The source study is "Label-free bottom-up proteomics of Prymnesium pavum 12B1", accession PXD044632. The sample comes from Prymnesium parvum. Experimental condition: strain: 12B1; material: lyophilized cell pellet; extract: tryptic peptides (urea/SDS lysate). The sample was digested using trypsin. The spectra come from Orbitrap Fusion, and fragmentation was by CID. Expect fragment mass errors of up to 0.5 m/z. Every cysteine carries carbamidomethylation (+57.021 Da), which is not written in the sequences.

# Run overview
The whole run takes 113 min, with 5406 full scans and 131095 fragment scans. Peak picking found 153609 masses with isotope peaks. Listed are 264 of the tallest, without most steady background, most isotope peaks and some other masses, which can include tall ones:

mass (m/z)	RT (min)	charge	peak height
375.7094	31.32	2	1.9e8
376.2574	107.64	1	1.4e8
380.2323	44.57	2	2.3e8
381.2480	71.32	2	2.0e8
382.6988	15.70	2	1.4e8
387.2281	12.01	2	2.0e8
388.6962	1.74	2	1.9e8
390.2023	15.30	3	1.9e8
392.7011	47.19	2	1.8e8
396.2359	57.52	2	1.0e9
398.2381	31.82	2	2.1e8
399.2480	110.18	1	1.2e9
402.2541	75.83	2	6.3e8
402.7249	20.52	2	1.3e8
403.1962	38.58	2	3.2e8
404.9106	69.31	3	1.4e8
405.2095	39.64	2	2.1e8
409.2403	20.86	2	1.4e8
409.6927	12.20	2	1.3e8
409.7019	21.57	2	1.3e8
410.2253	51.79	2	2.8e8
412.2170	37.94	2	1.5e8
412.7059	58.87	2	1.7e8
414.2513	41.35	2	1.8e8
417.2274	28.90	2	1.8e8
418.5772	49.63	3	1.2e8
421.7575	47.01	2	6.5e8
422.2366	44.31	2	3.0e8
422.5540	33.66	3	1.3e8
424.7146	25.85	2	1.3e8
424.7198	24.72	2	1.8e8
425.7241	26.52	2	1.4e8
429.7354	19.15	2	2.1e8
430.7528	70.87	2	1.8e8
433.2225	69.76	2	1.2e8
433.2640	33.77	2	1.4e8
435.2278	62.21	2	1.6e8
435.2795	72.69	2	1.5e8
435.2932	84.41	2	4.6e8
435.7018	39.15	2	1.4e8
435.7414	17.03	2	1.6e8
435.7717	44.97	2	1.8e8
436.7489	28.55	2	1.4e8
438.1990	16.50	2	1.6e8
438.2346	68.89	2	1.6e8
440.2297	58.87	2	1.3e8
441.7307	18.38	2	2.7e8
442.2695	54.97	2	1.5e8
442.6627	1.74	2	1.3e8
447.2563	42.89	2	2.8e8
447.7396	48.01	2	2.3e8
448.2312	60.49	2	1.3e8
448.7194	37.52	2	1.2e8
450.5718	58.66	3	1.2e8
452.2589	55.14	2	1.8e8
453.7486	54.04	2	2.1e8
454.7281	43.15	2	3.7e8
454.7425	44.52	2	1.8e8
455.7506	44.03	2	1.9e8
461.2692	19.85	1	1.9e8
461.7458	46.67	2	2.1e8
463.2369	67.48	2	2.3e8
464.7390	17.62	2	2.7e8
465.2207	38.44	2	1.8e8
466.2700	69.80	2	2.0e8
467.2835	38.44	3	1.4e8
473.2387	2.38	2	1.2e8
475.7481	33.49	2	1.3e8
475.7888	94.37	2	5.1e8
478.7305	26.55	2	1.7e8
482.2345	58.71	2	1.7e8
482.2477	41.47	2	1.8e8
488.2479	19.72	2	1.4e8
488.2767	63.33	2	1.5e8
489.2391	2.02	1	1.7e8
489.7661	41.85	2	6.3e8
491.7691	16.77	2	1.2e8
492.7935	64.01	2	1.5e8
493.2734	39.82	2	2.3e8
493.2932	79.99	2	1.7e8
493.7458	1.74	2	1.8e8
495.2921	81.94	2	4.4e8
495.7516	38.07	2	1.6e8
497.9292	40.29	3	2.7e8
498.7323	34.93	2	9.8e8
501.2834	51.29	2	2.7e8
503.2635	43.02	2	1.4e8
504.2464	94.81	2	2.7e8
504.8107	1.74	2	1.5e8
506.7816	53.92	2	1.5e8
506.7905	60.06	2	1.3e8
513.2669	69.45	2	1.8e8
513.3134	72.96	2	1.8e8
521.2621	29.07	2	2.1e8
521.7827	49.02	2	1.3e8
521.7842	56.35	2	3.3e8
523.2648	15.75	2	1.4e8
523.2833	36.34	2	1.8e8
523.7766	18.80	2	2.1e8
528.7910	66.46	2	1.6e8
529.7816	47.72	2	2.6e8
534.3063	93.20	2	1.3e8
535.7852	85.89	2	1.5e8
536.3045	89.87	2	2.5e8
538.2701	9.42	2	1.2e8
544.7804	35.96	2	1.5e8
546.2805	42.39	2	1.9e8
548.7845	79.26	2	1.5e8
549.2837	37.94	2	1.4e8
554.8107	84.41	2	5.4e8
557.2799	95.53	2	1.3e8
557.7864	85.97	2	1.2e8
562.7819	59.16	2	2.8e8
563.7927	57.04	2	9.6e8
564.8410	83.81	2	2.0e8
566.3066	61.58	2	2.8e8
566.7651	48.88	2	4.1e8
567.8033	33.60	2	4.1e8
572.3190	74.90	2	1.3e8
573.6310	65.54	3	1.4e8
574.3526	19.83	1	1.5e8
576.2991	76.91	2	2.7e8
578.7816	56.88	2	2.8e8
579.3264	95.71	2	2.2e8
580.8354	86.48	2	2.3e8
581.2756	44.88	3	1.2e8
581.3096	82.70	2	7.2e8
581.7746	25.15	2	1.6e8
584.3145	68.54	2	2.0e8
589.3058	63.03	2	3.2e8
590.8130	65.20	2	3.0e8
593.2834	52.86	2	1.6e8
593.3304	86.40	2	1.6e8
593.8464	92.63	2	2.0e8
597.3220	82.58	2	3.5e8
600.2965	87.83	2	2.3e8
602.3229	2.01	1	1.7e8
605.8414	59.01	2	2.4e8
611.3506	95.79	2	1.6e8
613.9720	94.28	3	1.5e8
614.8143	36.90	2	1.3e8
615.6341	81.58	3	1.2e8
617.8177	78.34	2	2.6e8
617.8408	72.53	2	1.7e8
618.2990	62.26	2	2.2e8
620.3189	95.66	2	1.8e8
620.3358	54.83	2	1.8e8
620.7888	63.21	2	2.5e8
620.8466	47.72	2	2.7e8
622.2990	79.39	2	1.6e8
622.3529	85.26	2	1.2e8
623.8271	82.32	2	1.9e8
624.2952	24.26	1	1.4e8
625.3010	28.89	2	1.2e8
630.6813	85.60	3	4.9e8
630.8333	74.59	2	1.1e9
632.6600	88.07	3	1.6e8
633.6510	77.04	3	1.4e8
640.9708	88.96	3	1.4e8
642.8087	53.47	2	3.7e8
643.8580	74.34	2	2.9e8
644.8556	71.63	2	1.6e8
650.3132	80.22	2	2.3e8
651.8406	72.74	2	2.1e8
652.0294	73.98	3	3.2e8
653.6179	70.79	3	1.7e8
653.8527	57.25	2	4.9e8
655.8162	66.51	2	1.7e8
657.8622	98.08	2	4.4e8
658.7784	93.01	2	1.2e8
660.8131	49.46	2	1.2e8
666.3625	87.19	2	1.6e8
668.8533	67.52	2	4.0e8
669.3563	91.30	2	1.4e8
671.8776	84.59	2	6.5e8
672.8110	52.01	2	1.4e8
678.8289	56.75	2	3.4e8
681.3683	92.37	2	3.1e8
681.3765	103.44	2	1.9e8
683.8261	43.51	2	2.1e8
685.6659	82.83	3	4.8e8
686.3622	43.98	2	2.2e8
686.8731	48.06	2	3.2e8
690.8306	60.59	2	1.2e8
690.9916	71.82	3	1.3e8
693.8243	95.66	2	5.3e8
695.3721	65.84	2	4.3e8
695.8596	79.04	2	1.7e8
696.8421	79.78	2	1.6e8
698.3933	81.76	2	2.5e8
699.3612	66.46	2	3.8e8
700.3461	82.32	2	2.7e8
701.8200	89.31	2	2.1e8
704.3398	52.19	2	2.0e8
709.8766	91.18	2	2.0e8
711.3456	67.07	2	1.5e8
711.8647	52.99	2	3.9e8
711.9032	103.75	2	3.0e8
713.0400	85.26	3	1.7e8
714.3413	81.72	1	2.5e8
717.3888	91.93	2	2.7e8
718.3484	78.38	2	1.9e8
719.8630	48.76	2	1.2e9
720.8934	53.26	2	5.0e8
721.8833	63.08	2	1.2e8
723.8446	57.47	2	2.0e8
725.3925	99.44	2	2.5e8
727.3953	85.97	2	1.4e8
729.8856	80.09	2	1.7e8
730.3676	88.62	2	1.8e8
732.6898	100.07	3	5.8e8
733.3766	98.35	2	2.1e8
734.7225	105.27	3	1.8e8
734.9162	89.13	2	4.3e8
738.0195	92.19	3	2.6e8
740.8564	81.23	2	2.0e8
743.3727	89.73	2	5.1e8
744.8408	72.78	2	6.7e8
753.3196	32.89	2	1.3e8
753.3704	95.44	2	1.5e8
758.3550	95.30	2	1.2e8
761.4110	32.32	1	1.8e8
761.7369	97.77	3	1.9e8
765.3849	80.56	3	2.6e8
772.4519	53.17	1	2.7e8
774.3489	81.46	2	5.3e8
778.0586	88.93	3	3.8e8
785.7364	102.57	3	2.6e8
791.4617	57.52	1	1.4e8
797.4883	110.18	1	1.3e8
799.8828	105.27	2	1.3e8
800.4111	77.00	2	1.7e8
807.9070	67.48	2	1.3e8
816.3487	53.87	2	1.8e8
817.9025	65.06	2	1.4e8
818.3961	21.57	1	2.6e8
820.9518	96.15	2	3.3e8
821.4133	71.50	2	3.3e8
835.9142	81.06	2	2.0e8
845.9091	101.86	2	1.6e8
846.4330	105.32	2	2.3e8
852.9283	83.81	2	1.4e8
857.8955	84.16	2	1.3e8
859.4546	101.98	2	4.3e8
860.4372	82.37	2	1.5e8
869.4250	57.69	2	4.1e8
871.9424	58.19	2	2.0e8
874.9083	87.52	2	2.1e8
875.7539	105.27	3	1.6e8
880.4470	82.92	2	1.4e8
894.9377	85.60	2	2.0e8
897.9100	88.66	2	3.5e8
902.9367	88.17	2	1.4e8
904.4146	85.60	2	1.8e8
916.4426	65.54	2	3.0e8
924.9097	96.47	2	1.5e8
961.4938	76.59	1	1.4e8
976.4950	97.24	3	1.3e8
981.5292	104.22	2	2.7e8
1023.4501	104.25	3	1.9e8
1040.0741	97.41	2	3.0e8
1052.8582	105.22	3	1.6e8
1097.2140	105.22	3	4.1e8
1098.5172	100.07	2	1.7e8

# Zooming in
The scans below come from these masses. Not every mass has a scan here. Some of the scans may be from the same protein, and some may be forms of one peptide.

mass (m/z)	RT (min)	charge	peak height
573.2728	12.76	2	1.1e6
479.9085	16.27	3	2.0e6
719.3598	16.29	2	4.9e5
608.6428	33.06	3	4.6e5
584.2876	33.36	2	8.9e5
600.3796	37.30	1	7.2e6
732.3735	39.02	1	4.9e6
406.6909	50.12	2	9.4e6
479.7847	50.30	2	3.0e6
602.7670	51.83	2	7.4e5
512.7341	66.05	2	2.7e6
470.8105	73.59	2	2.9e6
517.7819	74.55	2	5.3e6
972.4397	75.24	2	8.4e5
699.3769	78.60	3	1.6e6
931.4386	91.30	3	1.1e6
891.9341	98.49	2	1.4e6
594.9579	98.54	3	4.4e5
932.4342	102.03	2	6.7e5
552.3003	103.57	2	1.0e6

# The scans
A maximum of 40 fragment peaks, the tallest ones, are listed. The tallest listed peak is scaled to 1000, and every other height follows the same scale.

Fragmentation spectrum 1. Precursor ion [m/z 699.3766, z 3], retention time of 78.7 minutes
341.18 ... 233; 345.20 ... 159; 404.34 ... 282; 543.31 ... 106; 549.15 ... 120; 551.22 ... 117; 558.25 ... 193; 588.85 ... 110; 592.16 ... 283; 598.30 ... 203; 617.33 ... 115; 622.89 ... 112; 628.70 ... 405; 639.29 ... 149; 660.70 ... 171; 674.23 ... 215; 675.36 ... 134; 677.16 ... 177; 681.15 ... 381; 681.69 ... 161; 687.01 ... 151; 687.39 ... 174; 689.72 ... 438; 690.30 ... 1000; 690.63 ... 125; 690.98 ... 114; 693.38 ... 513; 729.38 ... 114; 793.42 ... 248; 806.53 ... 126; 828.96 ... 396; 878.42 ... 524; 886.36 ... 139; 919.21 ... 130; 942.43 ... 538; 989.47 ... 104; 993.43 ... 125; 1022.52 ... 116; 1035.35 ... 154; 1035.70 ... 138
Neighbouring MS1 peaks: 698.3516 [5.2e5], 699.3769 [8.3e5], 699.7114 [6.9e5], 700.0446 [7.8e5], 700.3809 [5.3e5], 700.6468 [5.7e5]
Sequence: LVQVAQQTLATHGLGMSSVR
Probability: 90%
Source protein: Aminotransferase class I/classII large domain-containing protein (AB1Y20_004379, A0AB34IWH4)
Annotation: 806.53: y8; 558.25: y11(2+) +ATH; 729.38: y14(2+) +QTL; 793.42: y15(2+) +Q; 828.96: y16(2+) +A; 878.42: y17(2+) +V; 942.43: y18(2+) +Q; 628.70: y18(3+); 341.18: b3 +LVQ; 639.29: b6 +VAQ; 674.23: b13(2+); 693.38: precursor-H2O(3+)

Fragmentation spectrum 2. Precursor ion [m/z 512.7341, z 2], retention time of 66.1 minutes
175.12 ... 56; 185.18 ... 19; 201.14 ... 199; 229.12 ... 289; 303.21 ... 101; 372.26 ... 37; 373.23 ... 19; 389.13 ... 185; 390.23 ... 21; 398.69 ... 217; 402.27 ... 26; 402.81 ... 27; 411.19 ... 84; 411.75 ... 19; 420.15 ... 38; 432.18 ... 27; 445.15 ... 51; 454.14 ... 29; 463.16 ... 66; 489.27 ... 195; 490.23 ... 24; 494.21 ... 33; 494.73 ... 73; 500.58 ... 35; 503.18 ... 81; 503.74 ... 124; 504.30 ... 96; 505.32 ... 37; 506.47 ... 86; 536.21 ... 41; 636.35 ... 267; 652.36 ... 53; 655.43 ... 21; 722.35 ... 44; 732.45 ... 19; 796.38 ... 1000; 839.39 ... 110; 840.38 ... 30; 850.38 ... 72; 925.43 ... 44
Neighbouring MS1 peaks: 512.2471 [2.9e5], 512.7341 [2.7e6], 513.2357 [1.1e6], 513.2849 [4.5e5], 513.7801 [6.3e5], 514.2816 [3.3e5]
Sequence: VECFWQR
Probability: 99%
Source protein: Uncharacterized protein (AB1Y20_021040, A0AB34JIJ0)
Annotation: 175.12: y1 +R; 303.21: y2 +Q; 489.27: y3 +W; 636.35: y4 +F; 796.38: y5 +C; 398.69: y5(2+); 925.43: y6 +E; 463.16: y6(2+); 229.12: b2 +VE; 389.13: b3 +C; 536.21: b4 +F; 722.35: b5 +W; 850.38: b6 +Q; 201.14: a2; 503.74: precursor-H2O(2+); 390.23: b3 M+1; 490.23: y3 M+1

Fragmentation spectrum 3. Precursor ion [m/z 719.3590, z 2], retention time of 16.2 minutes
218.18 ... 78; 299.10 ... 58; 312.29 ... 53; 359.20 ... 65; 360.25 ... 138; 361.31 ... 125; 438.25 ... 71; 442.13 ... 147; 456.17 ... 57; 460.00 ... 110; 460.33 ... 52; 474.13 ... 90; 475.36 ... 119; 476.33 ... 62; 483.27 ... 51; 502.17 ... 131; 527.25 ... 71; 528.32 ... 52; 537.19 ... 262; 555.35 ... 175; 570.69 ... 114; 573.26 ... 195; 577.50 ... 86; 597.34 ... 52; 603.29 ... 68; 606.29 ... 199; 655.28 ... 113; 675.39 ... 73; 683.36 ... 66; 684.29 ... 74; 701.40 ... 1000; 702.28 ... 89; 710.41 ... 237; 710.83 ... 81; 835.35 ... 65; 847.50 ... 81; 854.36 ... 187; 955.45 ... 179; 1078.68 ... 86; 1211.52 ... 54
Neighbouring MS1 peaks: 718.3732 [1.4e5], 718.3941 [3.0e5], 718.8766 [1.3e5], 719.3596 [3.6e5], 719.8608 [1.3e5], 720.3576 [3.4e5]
Sequence: LLAGQTGGHQDANR
Probability: 99%
Source protein: Rho-GAP domain-containing protein (AB1Y20_014206, A0AB34IFJ1)
Annotation: 360.25: y3 +ANR; 475.36: y4 +D; 603.29: y5 +Q; 854.36: y8 +GGH; 955.45: y9 +T; 570.69: y11(2+) +GQ; 1211.52: y12 +A; 606.29: y12(2+); 483.27: b5; 835.35: b9; 1078.68: b11 +QD; 597.34: y12-H2O(2+); 710.41: precursor-H2O(2+)

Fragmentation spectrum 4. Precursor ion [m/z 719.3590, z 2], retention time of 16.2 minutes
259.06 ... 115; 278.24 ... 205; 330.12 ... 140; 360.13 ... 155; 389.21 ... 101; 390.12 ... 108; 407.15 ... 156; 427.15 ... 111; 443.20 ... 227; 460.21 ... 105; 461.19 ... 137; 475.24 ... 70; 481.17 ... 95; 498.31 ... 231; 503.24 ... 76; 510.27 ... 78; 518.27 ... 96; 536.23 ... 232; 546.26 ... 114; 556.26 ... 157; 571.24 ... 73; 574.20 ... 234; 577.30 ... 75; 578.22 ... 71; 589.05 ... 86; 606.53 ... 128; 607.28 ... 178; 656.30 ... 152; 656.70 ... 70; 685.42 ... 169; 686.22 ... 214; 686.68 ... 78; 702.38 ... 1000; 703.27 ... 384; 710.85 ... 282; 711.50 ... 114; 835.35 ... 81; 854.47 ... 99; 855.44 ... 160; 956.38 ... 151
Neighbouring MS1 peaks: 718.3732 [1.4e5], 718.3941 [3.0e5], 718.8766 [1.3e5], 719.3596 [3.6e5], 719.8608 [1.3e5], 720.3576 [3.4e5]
The same precursor as scan 3 and at about the same time. The peaks in common include that scan's b9, y3, y4, y8 and y12(2+).
Sequence: LLAGQTGGHQDANR
Probability: 90%
Source protein: Rho-GAP domain-containing protein (AB1Y20_014206, A0AB34IFJ1)
Annotation: 360.13: y3 +ANR; 475.24: y4 +D; 854.47: y8; 571.24: y11(2+) +GQT; 606.53: y12(2+) +A; 835.35: b9; 556.26: a6

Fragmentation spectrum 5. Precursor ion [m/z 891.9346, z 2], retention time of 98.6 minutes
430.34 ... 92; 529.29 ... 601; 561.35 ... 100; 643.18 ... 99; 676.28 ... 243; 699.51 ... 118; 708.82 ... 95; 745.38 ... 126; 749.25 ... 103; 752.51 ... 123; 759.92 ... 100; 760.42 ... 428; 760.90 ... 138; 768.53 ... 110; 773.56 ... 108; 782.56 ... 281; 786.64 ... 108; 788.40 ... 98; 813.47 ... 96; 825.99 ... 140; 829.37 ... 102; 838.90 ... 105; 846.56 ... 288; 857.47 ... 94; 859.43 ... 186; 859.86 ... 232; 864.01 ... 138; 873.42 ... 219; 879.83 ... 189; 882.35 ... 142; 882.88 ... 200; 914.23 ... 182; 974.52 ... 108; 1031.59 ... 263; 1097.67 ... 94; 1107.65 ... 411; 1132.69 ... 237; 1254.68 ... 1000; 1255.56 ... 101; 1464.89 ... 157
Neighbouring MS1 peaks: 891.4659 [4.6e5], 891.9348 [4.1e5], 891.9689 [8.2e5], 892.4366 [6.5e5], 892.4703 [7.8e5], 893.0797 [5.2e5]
Sequence: VDASDYTGGATALMLAAR
Probability: 90%
Source protein: Uncharacterized protein (AB1Y20_011381, A0AB34INS0)
Annotation: 430.34: y4; 561.35: y5 +M; 745.38: y7 +AL; 846.56: y8 +T; 974.52: y10 +GA; 1031.59: y11 +G; 1132.69: y12 +T; 752.51: b7; 882.88: precursor-H2O(2+)

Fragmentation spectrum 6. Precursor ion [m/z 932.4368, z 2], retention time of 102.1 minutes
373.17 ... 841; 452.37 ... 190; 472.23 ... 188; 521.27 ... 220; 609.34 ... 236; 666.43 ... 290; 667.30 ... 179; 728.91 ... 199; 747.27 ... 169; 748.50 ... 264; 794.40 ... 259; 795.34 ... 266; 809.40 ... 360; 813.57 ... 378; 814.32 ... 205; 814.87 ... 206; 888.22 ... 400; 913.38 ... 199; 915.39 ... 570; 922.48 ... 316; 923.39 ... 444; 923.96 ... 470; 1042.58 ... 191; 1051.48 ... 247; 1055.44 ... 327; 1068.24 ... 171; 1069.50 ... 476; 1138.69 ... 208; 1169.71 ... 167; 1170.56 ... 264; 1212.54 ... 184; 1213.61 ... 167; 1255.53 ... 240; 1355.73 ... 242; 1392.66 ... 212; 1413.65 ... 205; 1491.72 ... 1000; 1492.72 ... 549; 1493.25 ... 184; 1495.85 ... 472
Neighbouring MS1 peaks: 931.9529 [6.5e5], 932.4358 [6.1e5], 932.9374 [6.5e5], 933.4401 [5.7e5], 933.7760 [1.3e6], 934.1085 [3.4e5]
Sequence: SDAAYSSLFLAEHVPDAA
Probability: 90%
Source protein: Uncharacterized protein (AB1Y20_023624, A0AB34JE83)
Annotation: 373.17: y4; 472.23: y5 +V; 609.34: y6 +H; 809.40: y8 +AE; 922.48: y9 +L; 1069.50: y10 +F; 795.34: b8; 1055.44: b10 +FL; 1255.53: b12 +AE; 1392.66: b13 +H; 1491.72: b14 +V; 1051.48: y10-H2O; 923.39: precursor-H2O(2+); 1492.72: b14 M+1

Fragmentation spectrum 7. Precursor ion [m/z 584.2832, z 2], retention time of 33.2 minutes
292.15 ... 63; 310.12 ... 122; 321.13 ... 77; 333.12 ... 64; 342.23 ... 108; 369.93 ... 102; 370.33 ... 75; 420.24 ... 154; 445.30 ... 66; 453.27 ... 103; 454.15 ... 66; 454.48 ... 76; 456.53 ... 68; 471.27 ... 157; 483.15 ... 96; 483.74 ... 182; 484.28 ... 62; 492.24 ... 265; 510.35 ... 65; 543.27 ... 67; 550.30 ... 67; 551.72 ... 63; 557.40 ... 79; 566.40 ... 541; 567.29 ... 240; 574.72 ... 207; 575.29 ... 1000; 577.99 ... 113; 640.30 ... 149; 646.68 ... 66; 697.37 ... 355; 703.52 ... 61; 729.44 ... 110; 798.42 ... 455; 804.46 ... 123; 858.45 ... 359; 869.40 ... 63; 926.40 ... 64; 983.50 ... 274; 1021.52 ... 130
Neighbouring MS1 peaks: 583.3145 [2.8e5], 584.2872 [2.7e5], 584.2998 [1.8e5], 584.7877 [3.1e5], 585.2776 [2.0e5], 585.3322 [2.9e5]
Sequence: ALGGATGGYSTGR
Probability: 90%
Source protein: Aminotransferase class I/classII large domain-containing protein (AB1Y20_004379, A0AB34IWH4)
Annotation: 333.12: y3 +TGR; 420.24: y4 +S; 640.30: y6 +GY; 697.37: y7 +G; 798.42: y8 +T; 869.40: y9 +A; 926.40: y10 +G; 983.50: y11 +G; 492.24: y11(2+); 370.33: b5; 471.27: b6 +T; 453.27: b6-H2O; 510.35: b7-H2O; 342.23: a5; 557.40: a8; 575.29: precursor-H2O(2+)

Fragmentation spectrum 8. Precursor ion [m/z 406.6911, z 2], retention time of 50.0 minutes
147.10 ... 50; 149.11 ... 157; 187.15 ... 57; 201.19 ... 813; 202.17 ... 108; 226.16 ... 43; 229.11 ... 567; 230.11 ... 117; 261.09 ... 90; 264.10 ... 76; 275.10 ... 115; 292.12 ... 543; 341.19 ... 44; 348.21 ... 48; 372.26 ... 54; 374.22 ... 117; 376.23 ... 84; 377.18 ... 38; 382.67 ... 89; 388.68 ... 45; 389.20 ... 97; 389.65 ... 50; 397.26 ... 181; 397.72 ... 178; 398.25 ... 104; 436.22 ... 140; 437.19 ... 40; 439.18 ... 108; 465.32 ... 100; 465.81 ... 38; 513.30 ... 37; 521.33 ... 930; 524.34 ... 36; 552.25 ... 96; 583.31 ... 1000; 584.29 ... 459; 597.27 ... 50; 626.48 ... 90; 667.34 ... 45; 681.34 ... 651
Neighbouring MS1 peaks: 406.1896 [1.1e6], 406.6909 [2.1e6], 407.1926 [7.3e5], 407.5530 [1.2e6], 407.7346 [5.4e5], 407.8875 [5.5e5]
Sequence: not identified

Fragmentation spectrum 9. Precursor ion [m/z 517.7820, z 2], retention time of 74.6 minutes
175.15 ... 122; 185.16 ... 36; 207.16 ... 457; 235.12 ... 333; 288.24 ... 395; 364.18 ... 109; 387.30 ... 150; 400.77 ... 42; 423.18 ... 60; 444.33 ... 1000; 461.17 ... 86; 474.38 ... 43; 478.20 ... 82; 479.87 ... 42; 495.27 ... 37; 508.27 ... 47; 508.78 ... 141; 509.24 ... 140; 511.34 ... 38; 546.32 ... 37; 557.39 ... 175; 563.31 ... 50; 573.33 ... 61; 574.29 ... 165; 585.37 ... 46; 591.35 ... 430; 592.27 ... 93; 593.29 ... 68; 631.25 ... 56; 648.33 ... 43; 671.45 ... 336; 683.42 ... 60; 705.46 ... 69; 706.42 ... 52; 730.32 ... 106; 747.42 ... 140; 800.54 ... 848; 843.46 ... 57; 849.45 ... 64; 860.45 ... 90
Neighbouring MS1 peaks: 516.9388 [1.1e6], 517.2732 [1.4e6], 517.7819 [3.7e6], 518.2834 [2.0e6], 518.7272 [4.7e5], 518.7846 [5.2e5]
Sequence: SFENLGVIR
Probability: 99%
Source protein: Uncharacterized protein (AB1Y20_021040, A0AB34JIJ0)
Annotation: 175.15: y1 +R; 288.24: y2 +I; 387.30: y3 +V; 444.33: y4 +G; 557.39: y5 +L; 671.45: y6 +N; 800.54: y7 +E; 400.77: y7(2+); 474.38: y8(2+) +F; 235.12: b2 +SF; 364.18: b3 +E; 478.20: b4 +N; 591.35: b5 +L; 648.33: b6 +G; 747.42: b7 +V; 860.45: b8 +I; 461.17: b4-NH3; 573.33: b5-H2O; 574.29: b5-NH3; 631.25: b6-NH3; 730.32: b7-NH3; 843.46: b8-NH3; 207.16: a2; 563.31: a5; 508.78: precursor-H2O(2+); 592.27: b5 M+1

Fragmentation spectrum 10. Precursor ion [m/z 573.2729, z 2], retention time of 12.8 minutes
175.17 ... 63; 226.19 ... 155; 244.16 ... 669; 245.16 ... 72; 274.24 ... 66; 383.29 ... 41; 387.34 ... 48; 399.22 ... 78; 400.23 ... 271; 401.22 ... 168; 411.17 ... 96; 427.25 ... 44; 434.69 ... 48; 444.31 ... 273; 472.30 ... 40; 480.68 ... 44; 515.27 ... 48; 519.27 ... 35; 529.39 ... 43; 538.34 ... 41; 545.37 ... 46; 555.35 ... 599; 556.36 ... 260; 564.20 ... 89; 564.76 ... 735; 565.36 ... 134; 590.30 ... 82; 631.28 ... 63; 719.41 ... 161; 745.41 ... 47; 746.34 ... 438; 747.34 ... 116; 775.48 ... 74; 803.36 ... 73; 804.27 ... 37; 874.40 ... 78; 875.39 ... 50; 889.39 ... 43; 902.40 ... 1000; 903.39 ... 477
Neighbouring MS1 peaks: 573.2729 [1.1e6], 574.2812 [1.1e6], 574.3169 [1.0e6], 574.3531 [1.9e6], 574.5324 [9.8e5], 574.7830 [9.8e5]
Sequence: REDTEDGVPK
Probability: 99%
Source protein: Rho-GAP domain-containing protein (AB1Y20_014206, A0AB34IFJ1)
Annotation: 244.16: y2 +PK; 400.23: y4 +GV; 515.27: y5 +D; 745.41: y7 +TE; 401.22: b3 +RED; 631.28: b5 +TE; 746.34: b6 +D; 803.36: b7 +G; 902.40: b8 +V; 226.19: y2-H2O; 874.40: a8; 564.76: precursor-H2O(2+); 747.34: b6 M+1; 804.27: b7 M+1; 903.39: b8 M+1

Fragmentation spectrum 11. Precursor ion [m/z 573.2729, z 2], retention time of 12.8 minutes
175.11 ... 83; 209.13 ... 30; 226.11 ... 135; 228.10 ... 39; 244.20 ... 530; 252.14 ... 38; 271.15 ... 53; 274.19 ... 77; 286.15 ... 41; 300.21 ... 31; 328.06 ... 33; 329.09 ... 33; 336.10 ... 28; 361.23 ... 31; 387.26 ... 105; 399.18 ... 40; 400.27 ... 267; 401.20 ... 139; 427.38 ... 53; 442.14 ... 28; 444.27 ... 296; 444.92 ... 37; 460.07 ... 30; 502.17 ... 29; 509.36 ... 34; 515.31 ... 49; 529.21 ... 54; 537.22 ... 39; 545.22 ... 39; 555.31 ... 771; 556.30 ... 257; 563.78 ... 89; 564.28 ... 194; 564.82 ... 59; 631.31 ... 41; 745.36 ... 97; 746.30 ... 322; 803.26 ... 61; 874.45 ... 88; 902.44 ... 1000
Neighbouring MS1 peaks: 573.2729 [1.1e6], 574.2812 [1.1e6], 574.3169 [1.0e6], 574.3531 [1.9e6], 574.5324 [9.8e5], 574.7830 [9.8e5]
The same precursor as scan 10 and at about the same time. Shared peaks include scan 10's b5, b6, b7, b8, y2, y4, y5 and y7.
Sequence: REDTEDGVPK
Probability: 99%
Source protein: Rho-GAP domain-containing protein (AB1Y20_014206, A0AB34IFJ1)
Annotation: 244.20: y2 +PK; 400.27: y4 +GV; 515.31: y5 +D; 745.36: y7 +TE; 286.15: b2 +RE; 401.20: b3 +D; 502.17: b4 +T; 631.31: b5 +E; 746.30: b6 +D; 803.26: b7 +G; 902.44: b8 +V; 226.11: y2-H2O; 874.45: a8; 564.28: precursor-H2O(2+)

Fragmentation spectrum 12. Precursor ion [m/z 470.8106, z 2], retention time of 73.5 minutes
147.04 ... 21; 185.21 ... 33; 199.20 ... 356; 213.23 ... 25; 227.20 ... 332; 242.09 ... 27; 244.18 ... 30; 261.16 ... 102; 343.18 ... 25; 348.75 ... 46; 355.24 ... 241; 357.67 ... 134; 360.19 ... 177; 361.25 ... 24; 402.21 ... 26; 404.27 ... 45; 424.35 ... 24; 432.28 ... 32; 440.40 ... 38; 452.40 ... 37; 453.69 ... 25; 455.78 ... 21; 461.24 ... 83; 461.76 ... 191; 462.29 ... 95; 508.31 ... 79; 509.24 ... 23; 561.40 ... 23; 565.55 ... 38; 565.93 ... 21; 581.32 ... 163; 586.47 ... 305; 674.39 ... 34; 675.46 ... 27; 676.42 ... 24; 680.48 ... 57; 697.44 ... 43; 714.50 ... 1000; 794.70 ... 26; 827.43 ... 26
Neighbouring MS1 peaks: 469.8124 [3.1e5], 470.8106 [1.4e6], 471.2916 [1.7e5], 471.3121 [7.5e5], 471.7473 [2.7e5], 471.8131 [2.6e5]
Sequence: LIQLLVNK
Probability: 99%
Source protein: Uncharacterized protein (AB1Y20_011381, A0AB34INS0)
Annotation: 147.04: y1 +K; 261.16: y2 +N; 360.19: y3 +V; 586.47: y5 +LL; 714.50: y6 +Q; 357.67: y6(2+); 227.20: b2 +LI; 355.24: b3 +Q; 581.32: b5 +LL; 680.48: b6 +V; 244.18: y2-NH3; 343.18: y3-NH3; 697.44: y6-NH3; 199.20: a2; 440.40: a4; 461.76: precursor-H2O(2+); 361.25: y3 M+1

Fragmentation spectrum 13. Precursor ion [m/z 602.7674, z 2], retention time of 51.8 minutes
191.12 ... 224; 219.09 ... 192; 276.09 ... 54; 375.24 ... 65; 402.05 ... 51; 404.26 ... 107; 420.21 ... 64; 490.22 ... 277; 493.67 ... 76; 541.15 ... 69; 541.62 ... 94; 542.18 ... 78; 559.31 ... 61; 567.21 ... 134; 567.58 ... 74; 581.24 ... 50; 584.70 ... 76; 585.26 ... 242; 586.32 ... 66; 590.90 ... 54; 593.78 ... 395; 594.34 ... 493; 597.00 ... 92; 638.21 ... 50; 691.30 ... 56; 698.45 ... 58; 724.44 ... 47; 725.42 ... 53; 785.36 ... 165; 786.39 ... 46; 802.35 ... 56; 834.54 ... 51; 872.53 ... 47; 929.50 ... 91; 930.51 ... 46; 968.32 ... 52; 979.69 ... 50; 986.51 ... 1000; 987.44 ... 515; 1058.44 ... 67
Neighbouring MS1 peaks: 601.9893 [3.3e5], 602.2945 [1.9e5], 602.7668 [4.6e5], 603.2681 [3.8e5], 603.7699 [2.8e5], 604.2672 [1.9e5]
Sequence: SMGGSSMYSGIK
Probability: 99%
Source protein: Rho-GAP domain-containing protein (AB1Y20_014206, A0AB34IFJ1)
Annotation: 404.26: y4; 567.21: y5 +Y; 698.45: y6 +M; 785.36: y7 +S; 872.53: y8 +S; 929.50: y9 +G; 986.51: y10 +G; 493.67: y10(2+); 559.31: y11(2+) +M; 219.09: b2 +SM; 276.09: b3 +G; 420.21: b5 +GS; 638.21: b7 +SM; 1058.44: b11; 402.05: b5-H2O; 490.22: b6-NH3; 191.12: a2; 593.78: precursor-H2O(2+); 786.39: y7 M+1; 930.51: y9 M+1; 987.44: y10 M+1

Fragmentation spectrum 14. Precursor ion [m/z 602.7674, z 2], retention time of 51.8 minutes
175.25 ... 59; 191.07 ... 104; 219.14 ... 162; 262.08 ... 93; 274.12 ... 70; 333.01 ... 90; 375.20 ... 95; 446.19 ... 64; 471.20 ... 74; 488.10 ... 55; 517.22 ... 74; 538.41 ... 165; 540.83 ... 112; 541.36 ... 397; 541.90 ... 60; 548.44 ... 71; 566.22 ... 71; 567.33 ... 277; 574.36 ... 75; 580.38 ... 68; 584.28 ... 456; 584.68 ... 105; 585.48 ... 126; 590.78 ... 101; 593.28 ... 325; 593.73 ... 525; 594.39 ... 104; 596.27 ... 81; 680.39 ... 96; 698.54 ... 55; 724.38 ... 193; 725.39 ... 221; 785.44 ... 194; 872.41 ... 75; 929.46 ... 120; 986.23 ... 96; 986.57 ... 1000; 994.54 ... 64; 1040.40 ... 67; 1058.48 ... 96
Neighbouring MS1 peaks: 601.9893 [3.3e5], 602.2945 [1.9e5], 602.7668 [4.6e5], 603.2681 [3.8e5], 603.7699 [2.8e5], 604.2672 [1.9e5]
Same precursor as scan 13 and at about the same time. Shared peaks include that scan's b2, b11, y5, y6, y7, y8, y9 and y10.
Sequence: SMGGSSMYSGIK
Probability: 99%
Source protein: Rho-GAP domain-containing protein (AB1Y20_014206, A0AB34IFJ1)
Annotation: 567.33: y5; 698.54: y6 +M; 785.44: y7 +S; 872.41: y8 +S; 929.46: y9 +G; 986.57: y10 +G; 219.14: b2 +SM; 333.01: b4 +GG; 1058.48: b11; 680.39: y6-H2O; 1040.40: b11-H2O; 191.07: a2; 593.73: precursor-H2O(2+)

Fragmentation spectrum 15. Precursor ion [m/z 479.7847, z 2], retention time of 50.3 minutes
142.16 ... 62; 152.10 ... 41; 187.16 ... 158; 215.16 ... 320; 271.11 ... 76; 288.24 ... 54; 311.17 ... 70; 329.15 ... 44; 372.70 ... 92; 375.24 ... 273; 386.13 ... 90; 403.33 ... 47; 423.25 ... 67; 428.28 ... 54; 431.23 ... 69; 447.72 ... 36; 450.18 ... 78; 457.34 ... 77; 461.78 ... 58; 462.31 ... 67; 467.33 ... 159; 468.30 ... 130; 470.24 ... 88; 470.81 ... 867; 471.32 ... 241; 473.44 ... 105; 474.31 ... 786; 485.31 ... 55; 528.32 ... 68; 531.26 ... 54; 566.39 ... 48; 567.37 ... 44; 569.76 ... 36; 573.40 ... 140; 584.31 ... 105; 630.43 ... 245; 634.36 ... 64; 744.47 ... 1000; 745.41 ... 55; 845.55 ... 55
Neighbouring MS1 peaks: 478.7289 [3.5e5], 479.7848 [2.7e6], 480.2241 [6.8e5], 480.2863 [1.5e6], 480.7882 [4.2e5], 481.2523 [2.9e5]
Sequence: LTNGVVSLR
Probability: 99%
Source protein: Uncharacterized protein (AB1Y20_021040, A0AB34JIJ0)
Annotation: 288.24: y2 +LR; 375.24: y3 +S; 474.31: y4 +V; 573.40: y5 +V; 630.43: y6 +G; 744.47: y7 +N; 372.70: y7(2+); 845.55: y8 +T; 423.25: y8(2+); 215.16: b2 +LT; 329.15: b3 +N; 386.13: b4 +G; 485.31: b5 +V; 584.31: b6 +V; 271.11: y2-NH3; 311.17: b3-H2O; 467.33: b5-H2O; 566.39: b6-H2O; 187.16: a2; 470.81: precursor-H2O(2+); 745.41: y7 M+1

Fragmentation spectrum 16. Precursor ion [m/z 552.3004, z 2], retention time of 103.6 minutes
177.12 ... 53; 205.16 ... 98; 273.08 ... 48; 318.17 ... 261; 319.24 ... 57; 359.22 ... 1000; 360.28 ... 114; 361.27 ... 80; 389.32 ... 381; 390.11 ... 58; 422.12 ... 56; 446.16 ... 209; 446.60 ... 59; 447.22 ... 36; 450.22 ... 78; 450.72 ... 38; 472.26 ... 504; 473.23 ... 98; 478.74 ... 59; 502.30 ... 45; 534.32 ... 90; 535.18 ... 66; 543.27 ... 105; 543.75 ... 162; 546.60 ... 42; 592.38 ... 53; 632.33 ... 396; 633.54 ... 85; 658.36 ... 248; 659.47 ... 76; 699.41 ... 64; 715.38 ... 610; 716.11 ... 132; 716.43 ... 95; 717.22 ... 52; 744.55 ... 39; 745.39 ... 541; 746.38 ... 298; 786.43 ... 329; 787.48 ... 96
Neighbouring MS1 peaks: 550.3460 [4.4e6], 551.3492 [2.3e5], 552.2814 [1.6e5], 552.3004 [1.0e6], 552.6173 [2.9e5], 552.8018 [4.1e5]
Sequence: GFLAGWLPSR
Probability: 99%
Source protein: Rho-GAP domain-containing protein (AB1Y20_014206, A0AB34IFJ1)
Annotation: 359.22: y3 +PSR; 472.26: y4 +L; 658.36: y5 +W; 715.38: y6 +G; 786.43: y7 +A; 450.22: y8(2+) +L; 205.16: b2 +GF; 318.17: b3 +L; 389.32: b4 +A; 446.16: b5 +G; 632.33: b6 +W; 745.39: b7 +L; 177.12: a2; 543.27: precursor-H2O(2+); 360.28: y3 M+1; 473.23: y4 M+1; 659.47: y5 M+1; 746.38: b7 M+1; 787.48: y7 M+1

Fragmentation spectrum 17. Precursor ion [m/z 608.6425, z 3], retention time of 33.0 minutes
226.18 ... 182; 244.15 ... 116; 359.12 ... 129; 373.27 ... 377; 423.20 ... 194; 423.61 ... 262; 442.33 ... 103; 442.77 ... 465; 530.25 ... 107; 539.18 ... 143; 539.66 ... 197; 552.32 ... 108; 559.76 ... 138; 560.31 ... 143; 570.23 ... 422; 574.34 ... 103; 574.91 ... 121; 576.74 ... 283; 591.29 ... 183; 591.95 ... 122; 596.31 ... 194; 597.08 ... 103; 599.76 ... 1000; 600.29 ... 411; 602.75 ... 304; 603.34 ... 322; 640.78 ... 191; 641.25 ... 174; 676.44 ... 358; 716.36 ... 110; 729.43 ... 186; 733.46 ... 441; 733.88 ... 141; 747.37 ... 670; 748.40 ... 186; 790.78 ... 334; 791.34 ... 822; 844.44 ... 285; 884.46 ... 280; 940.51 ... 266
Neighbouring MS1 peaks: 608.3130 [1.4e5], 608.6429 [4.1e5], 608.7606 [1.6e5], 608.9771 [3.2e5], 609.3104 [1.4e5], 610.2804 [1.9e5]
Sequence: DKDGQSPLVHAANTGSVK
Probability: 90%
Source protein: Uncharacterized protein (AB1Y20_011381, A0AB34INS0)
Annotation: 676.44: y7; 747.37: y8 +A; 884.46: y9 +H; 442.77: y9(2+); 640.78: y13(2+); 733.46: y15(2+) +GQ; 791.34: y16(2+) +D; 244.15: b2 +DK; 359.12: b3 +D; 940.51: b9; 539.18: b10(2+) +H; 574.91: b11(2+) +A; 729.43: y8-H2O; 226.18: b2-H2O; 530.25: b10-H2O(2+); 602.75: precursor-H2O(3+); 748.40: y8 M+1

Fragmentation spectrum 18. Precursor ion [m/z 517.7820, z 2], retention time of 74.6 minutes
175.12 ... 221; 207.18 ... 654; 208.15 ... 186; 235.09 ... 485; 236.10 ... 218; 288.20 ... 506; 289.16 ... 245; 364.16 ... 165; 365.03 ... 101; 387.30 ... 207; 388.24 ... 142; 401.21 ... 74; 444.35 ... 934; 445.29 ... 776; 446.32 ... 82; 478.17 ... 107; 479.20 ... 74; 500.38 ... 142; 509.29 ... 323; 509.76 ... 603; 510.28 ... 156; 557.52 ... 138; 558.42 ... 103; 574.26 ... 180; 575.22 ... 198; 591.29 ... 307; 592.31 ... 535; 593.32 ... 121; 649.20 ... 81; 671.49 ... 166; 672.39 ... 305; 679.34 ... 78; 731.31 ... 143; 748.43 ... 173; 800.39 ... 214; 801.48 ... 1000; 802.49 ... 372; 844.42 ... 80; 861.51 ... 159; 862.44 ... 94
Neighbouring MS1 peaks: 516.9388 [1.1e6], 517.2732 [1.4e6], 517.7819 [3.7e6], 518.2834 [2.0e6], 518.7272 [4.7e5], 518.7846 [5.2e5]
Same precursor as scan 9 and at about the same time. Recurring here: that scan's y1, y2, y3, y4, y5, y6, y7 and y7(2+).
Sequence: SFENLGVIR
Probability: 99%
Source protein: Uncharacterized protein (AB1Y20_021040, A0AB34JIJ0)
Annotation: 175.12: y1 +R; 288.20: y2 +I; 387.30: y3 +V; 444.35: y4 +G; 557.52: y5 +L; 671.49: y6 +N; 800.39: y7 +E; 401.21: y7(2+); 235.09: b2 +SF; 364.16: b3 +E; 478.17: b4 +N; 591.29: b5 +L; 574.26: b5-NH3; 207.18: a2; 509.76: precursor-NH3(2+)

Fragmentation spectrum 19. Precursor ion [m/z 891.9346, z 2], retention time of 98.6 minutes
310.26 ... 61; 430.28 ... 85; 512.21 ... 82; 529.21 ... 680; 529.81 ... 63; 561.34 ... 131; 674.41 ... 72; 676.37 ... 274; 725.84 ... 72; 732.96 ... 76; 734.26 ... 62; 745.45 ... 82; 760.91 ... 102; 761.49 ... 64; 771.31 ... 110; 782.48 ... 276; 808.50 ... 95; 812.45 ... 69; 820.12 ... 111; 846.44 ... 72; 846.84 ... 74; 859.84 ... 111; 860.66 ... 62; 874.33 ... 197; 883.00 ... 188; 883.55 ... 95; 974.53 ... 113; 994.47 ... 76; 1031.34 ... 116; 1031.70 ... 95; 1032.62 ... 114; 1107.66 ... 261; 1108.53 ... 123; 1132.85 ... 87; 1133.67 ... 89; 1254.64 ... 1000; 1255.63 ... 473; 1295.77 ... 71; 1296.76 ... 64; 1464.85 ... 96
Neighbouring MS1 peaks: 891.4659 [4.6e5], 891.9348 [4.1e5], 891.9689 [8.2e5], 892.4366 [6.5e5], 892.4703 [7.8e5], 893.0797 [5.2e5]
Same precursor as scan 5 and at about the same time. Recurring here: that scan's y4, y5, y7, y8, y10, y11 and y12.
Sequence: VDASDYTGGATALMLAAR
Probability: 90%
Source protein: Uncharacterized protein (AB1Y20_011381, A0AB34INS0)
Annotation: 430.28: y4; 561.34: y5 +M; 674.41: y6 +L; 745.45: y7 +A; 846.44: y8 +T; 974.53: y10 +GA; 1031.34: y11 +G; 1132.85: y12 +T; 1295.77: y13 +Y; 734.26: b7-H2O; 883.00: precursor-H2O(2+); 1296.76: y13 M+1

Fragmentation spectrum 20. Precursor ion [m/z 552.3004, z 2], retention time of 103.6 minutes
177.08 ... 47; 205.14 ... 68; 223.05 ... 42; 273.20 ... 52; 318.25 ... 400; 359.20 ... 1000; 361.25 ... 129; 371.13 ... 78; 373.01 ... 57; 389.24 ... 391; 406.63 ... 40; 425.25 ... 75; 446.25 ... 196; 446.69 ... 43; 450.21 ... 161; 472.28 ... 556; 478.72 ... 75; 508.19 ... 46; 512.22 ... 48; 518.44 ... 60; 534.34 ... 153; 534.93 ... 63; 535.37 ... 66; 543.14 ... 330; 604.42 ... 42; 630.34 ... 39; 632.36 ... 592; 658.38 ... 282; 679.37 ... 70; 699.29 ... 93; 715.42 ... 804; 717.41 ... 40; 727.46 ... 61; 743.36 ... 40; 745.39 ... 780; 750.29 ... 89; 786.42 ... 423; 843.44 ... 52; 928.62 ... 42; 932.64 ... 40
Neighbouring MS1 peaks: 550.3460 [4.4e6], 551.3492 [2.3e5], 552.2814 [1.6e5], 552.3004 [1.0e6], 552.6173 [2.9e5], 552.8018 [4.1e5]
Same precursor as scan 16 and at about the same time. The peaks in common include that scan's b6, b7, y3, y4, y5, y6, y7 and y8(2+).
Sequence: GFLAGWLPSR
Probability: 99%
Source protein: Rho-GAP domain-containing protein (AB1Y20_014206, A0AB34IFJ1)
Annotation: 359.20: y3 +PSR; 472.28: y4 +L; 658.38: y5 +W; 715.42: y6 +G; 786.42: y7 +A; 450.21: y8(2+) +L; 205.14: b2 +GF; 318.25: b3 +L; 389.24: b4 +A; 446.25: b5 +G; 632.36: b6 +W; 745.39: b7 +L; 371.13: b4-H2O; 727.46: b7-H2O; 177.08: a2; 361.25: a4; 604.42: a6; 717.41: a7; 543.14: precursor-H2O(2+)

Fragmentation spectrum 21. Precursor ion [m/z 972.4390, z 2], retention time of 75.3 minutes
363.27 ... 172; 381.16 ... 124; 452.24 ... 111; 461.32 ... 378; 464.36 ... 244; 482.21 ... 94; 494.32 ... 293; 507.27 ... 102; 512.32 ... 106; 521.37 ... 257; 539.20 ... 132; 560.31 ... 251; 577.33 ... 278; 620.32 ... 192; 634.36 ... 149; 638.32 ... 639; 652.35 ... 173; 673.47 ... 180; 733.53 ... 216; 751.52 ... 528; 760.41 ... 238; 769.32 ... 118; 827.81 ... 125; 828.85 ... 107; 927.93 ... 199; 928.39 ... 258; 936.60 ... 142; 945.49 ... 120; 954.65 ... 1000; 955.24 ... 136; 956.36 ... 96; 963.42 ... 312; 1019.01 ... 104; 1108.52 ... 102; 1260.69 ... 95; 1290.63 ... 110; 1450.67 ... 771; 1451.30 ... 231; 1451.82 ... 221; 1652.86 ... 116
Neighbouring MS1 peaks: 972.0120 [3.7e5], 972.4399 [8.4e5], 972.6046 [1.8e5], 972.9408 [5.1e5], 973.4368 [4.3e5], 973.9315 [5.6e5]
Sequence: YQAMPSSAHPIDLNEEAA
Probability: 90%
Source protein: DUF1232 domain-containing protein (AB1Y20_004981, A0AB34J2V5)
Annotation: 1108.52: y10; 1450.67: y14; 1652.86: y16 +AM; 363.27: b3 +YQA; 494.32: b4 +M; 945.49: a9; 963.42: precursor-H2O(2+)

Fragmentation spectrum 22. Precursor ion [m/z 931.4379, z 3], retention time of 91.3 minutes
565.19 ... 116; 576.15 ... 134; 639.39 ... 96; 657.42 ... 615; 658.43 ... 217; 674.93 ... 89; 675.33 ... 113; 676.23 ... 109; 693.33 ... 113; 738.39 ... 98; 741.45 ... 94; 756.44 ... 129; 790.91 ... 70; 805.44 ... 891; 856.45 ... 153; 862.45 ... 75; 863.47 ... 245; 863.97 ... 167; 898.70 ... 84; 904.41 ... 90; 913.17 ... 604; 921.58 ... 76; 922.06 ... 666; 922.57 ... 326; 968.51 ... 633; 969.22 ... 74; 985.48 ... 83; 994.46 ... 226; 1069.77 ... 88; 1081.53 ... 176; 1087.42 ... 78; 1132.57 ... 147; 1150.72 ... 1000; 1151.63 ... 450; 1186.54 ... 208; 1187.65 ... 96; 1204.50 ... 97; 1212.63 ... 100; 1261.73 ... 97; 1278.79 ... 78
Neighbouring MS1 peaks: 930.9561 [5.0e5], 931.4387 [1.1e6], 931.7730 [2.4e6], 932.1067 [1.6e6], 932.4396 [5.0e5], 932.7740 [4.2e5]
Sequence: QVAPCPTKDDLAGLNMLYPTCSNAR
Probability: 60%
Source protein: Uncharacterized protein (AB1Y20_021040, A0AB34JIJ0), if the peptide is right
Annotation: 805.44: y7; 968.51: y8 +Y; 1081.53: y9 +L; 1212.63: y10 +M; 898.70: y16(2+); 790.91: b15(2+); 856.45: b16(2+) +M; 913.17: b17(2+) +L; 994.46: b18(2+) +Y; 1278.79: b12-H2O

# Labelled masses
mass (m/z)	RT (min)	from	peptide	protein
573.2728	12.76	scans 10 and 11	REDTEDGVPK	Rho-GAP domain-containing protein (A0AB34IFJ1)
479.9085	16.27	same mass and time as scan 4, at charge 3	LLAGQTGGHQDANR	Rho-GAP domain-containing protein (A0AB34IFJ1)
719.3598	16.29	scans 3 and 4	LLAGQTGGHQDANR	Rho-GAP domain-containing protein (A0AB34IFJ1)
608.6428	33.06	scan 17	DKDGQSPLVHAANTGSVK	Uncharacterized protein (A0AB34INS0)
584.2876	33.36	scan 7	ALGGATGGYSTGR	Aminotransferase class I/classII large domain-containing protein (A0AB34IWH4)
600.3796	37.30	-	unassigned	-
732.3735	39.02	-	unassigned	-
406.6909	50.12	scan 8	unassigned	-
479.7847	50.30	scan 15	LTNGVVSLR	Uncharacterized protein (A0AB34JIJ0)
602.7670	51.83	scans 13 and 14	SMGGSSMYSGIK	Rho-GAP domain-containing protein (A0AB34IFJ1)
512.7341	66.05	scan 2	VECFWQR	Uncharacterized protein (A0AB34JIJ0)
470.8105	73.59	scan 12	LIQLLVNK	Uncharacterized protein (A0AB34INS0)
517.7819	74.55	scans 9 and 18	SFENLGVIR	Uncharacterized protein (A0AB34JIJ0)
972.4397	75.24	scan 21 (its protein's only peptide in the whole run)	YQAMPSSAHPIDLNEEAA	DUF1232 domain-containing protein (A0AB34J2V5) (rests on one peptide)
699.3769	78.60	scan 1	LVQVAQQTLATHGLGMSSVR	Aminotransferase class I/classII large domain-containing protein (A0AB34IWH4)
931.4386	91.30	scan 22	QVAPCPTKDDLAGLNMLYPTCSNAR (uncertain)	Uncharacterized protein (A0AB34JIJ0), if the peptide is right
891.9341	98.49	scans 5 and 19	VDASDYTGGATALMLAAR	Uncharacterized protein (A0AB34INS0)
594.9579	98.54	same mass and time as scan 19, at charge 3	VDASDYTGGATALMLAAR	Uncharacterized protein (A0AB34INS0)
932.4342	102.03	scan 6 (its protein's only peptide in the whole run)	SDAAYSSLFLAEHVPDAA	Uncharacterized protein (A0AB34JE83) (rests on one peptide)
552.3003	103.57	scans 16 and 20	GFLAGWLPSR	Rho-GAP domain-containing protein (A0AB34IFJ1)

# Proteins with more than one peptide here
- Scans 1 and 7: 2 peptides of Aminotransferase class I/classII large domain-containing protein (AB1Y20_004379, A0AB34IWH4). These scans cover residues 96-115 and 278-290 of its 435 residues.
- Scans 2, 9, 15 and 18: 3 peptides of Uncharacterized protein (AB1Y20_021040, A0AB34JIJ0). These scans cover residues 133-139, 193-201 and 423-431 of its 552 residues. Scan 22 may belong here too.
- Scans 3, 4, 10, 11, 13, 14, 16 and 20: 4 peptides of Rho-GAP domain-containing protein (AB1Y20_014206, A0AB34IFJ1). These scans cover residues 96-109, 133-154 and 193-202 of its 500 residues.
- Scans 5, 12, 17 and 19: 3 peptides of Uncharacterized protein (AB1Y20_011381, A0AB34INS0). These scans cover residues 114-131, 655-672 and 739-746 of its 926 residues.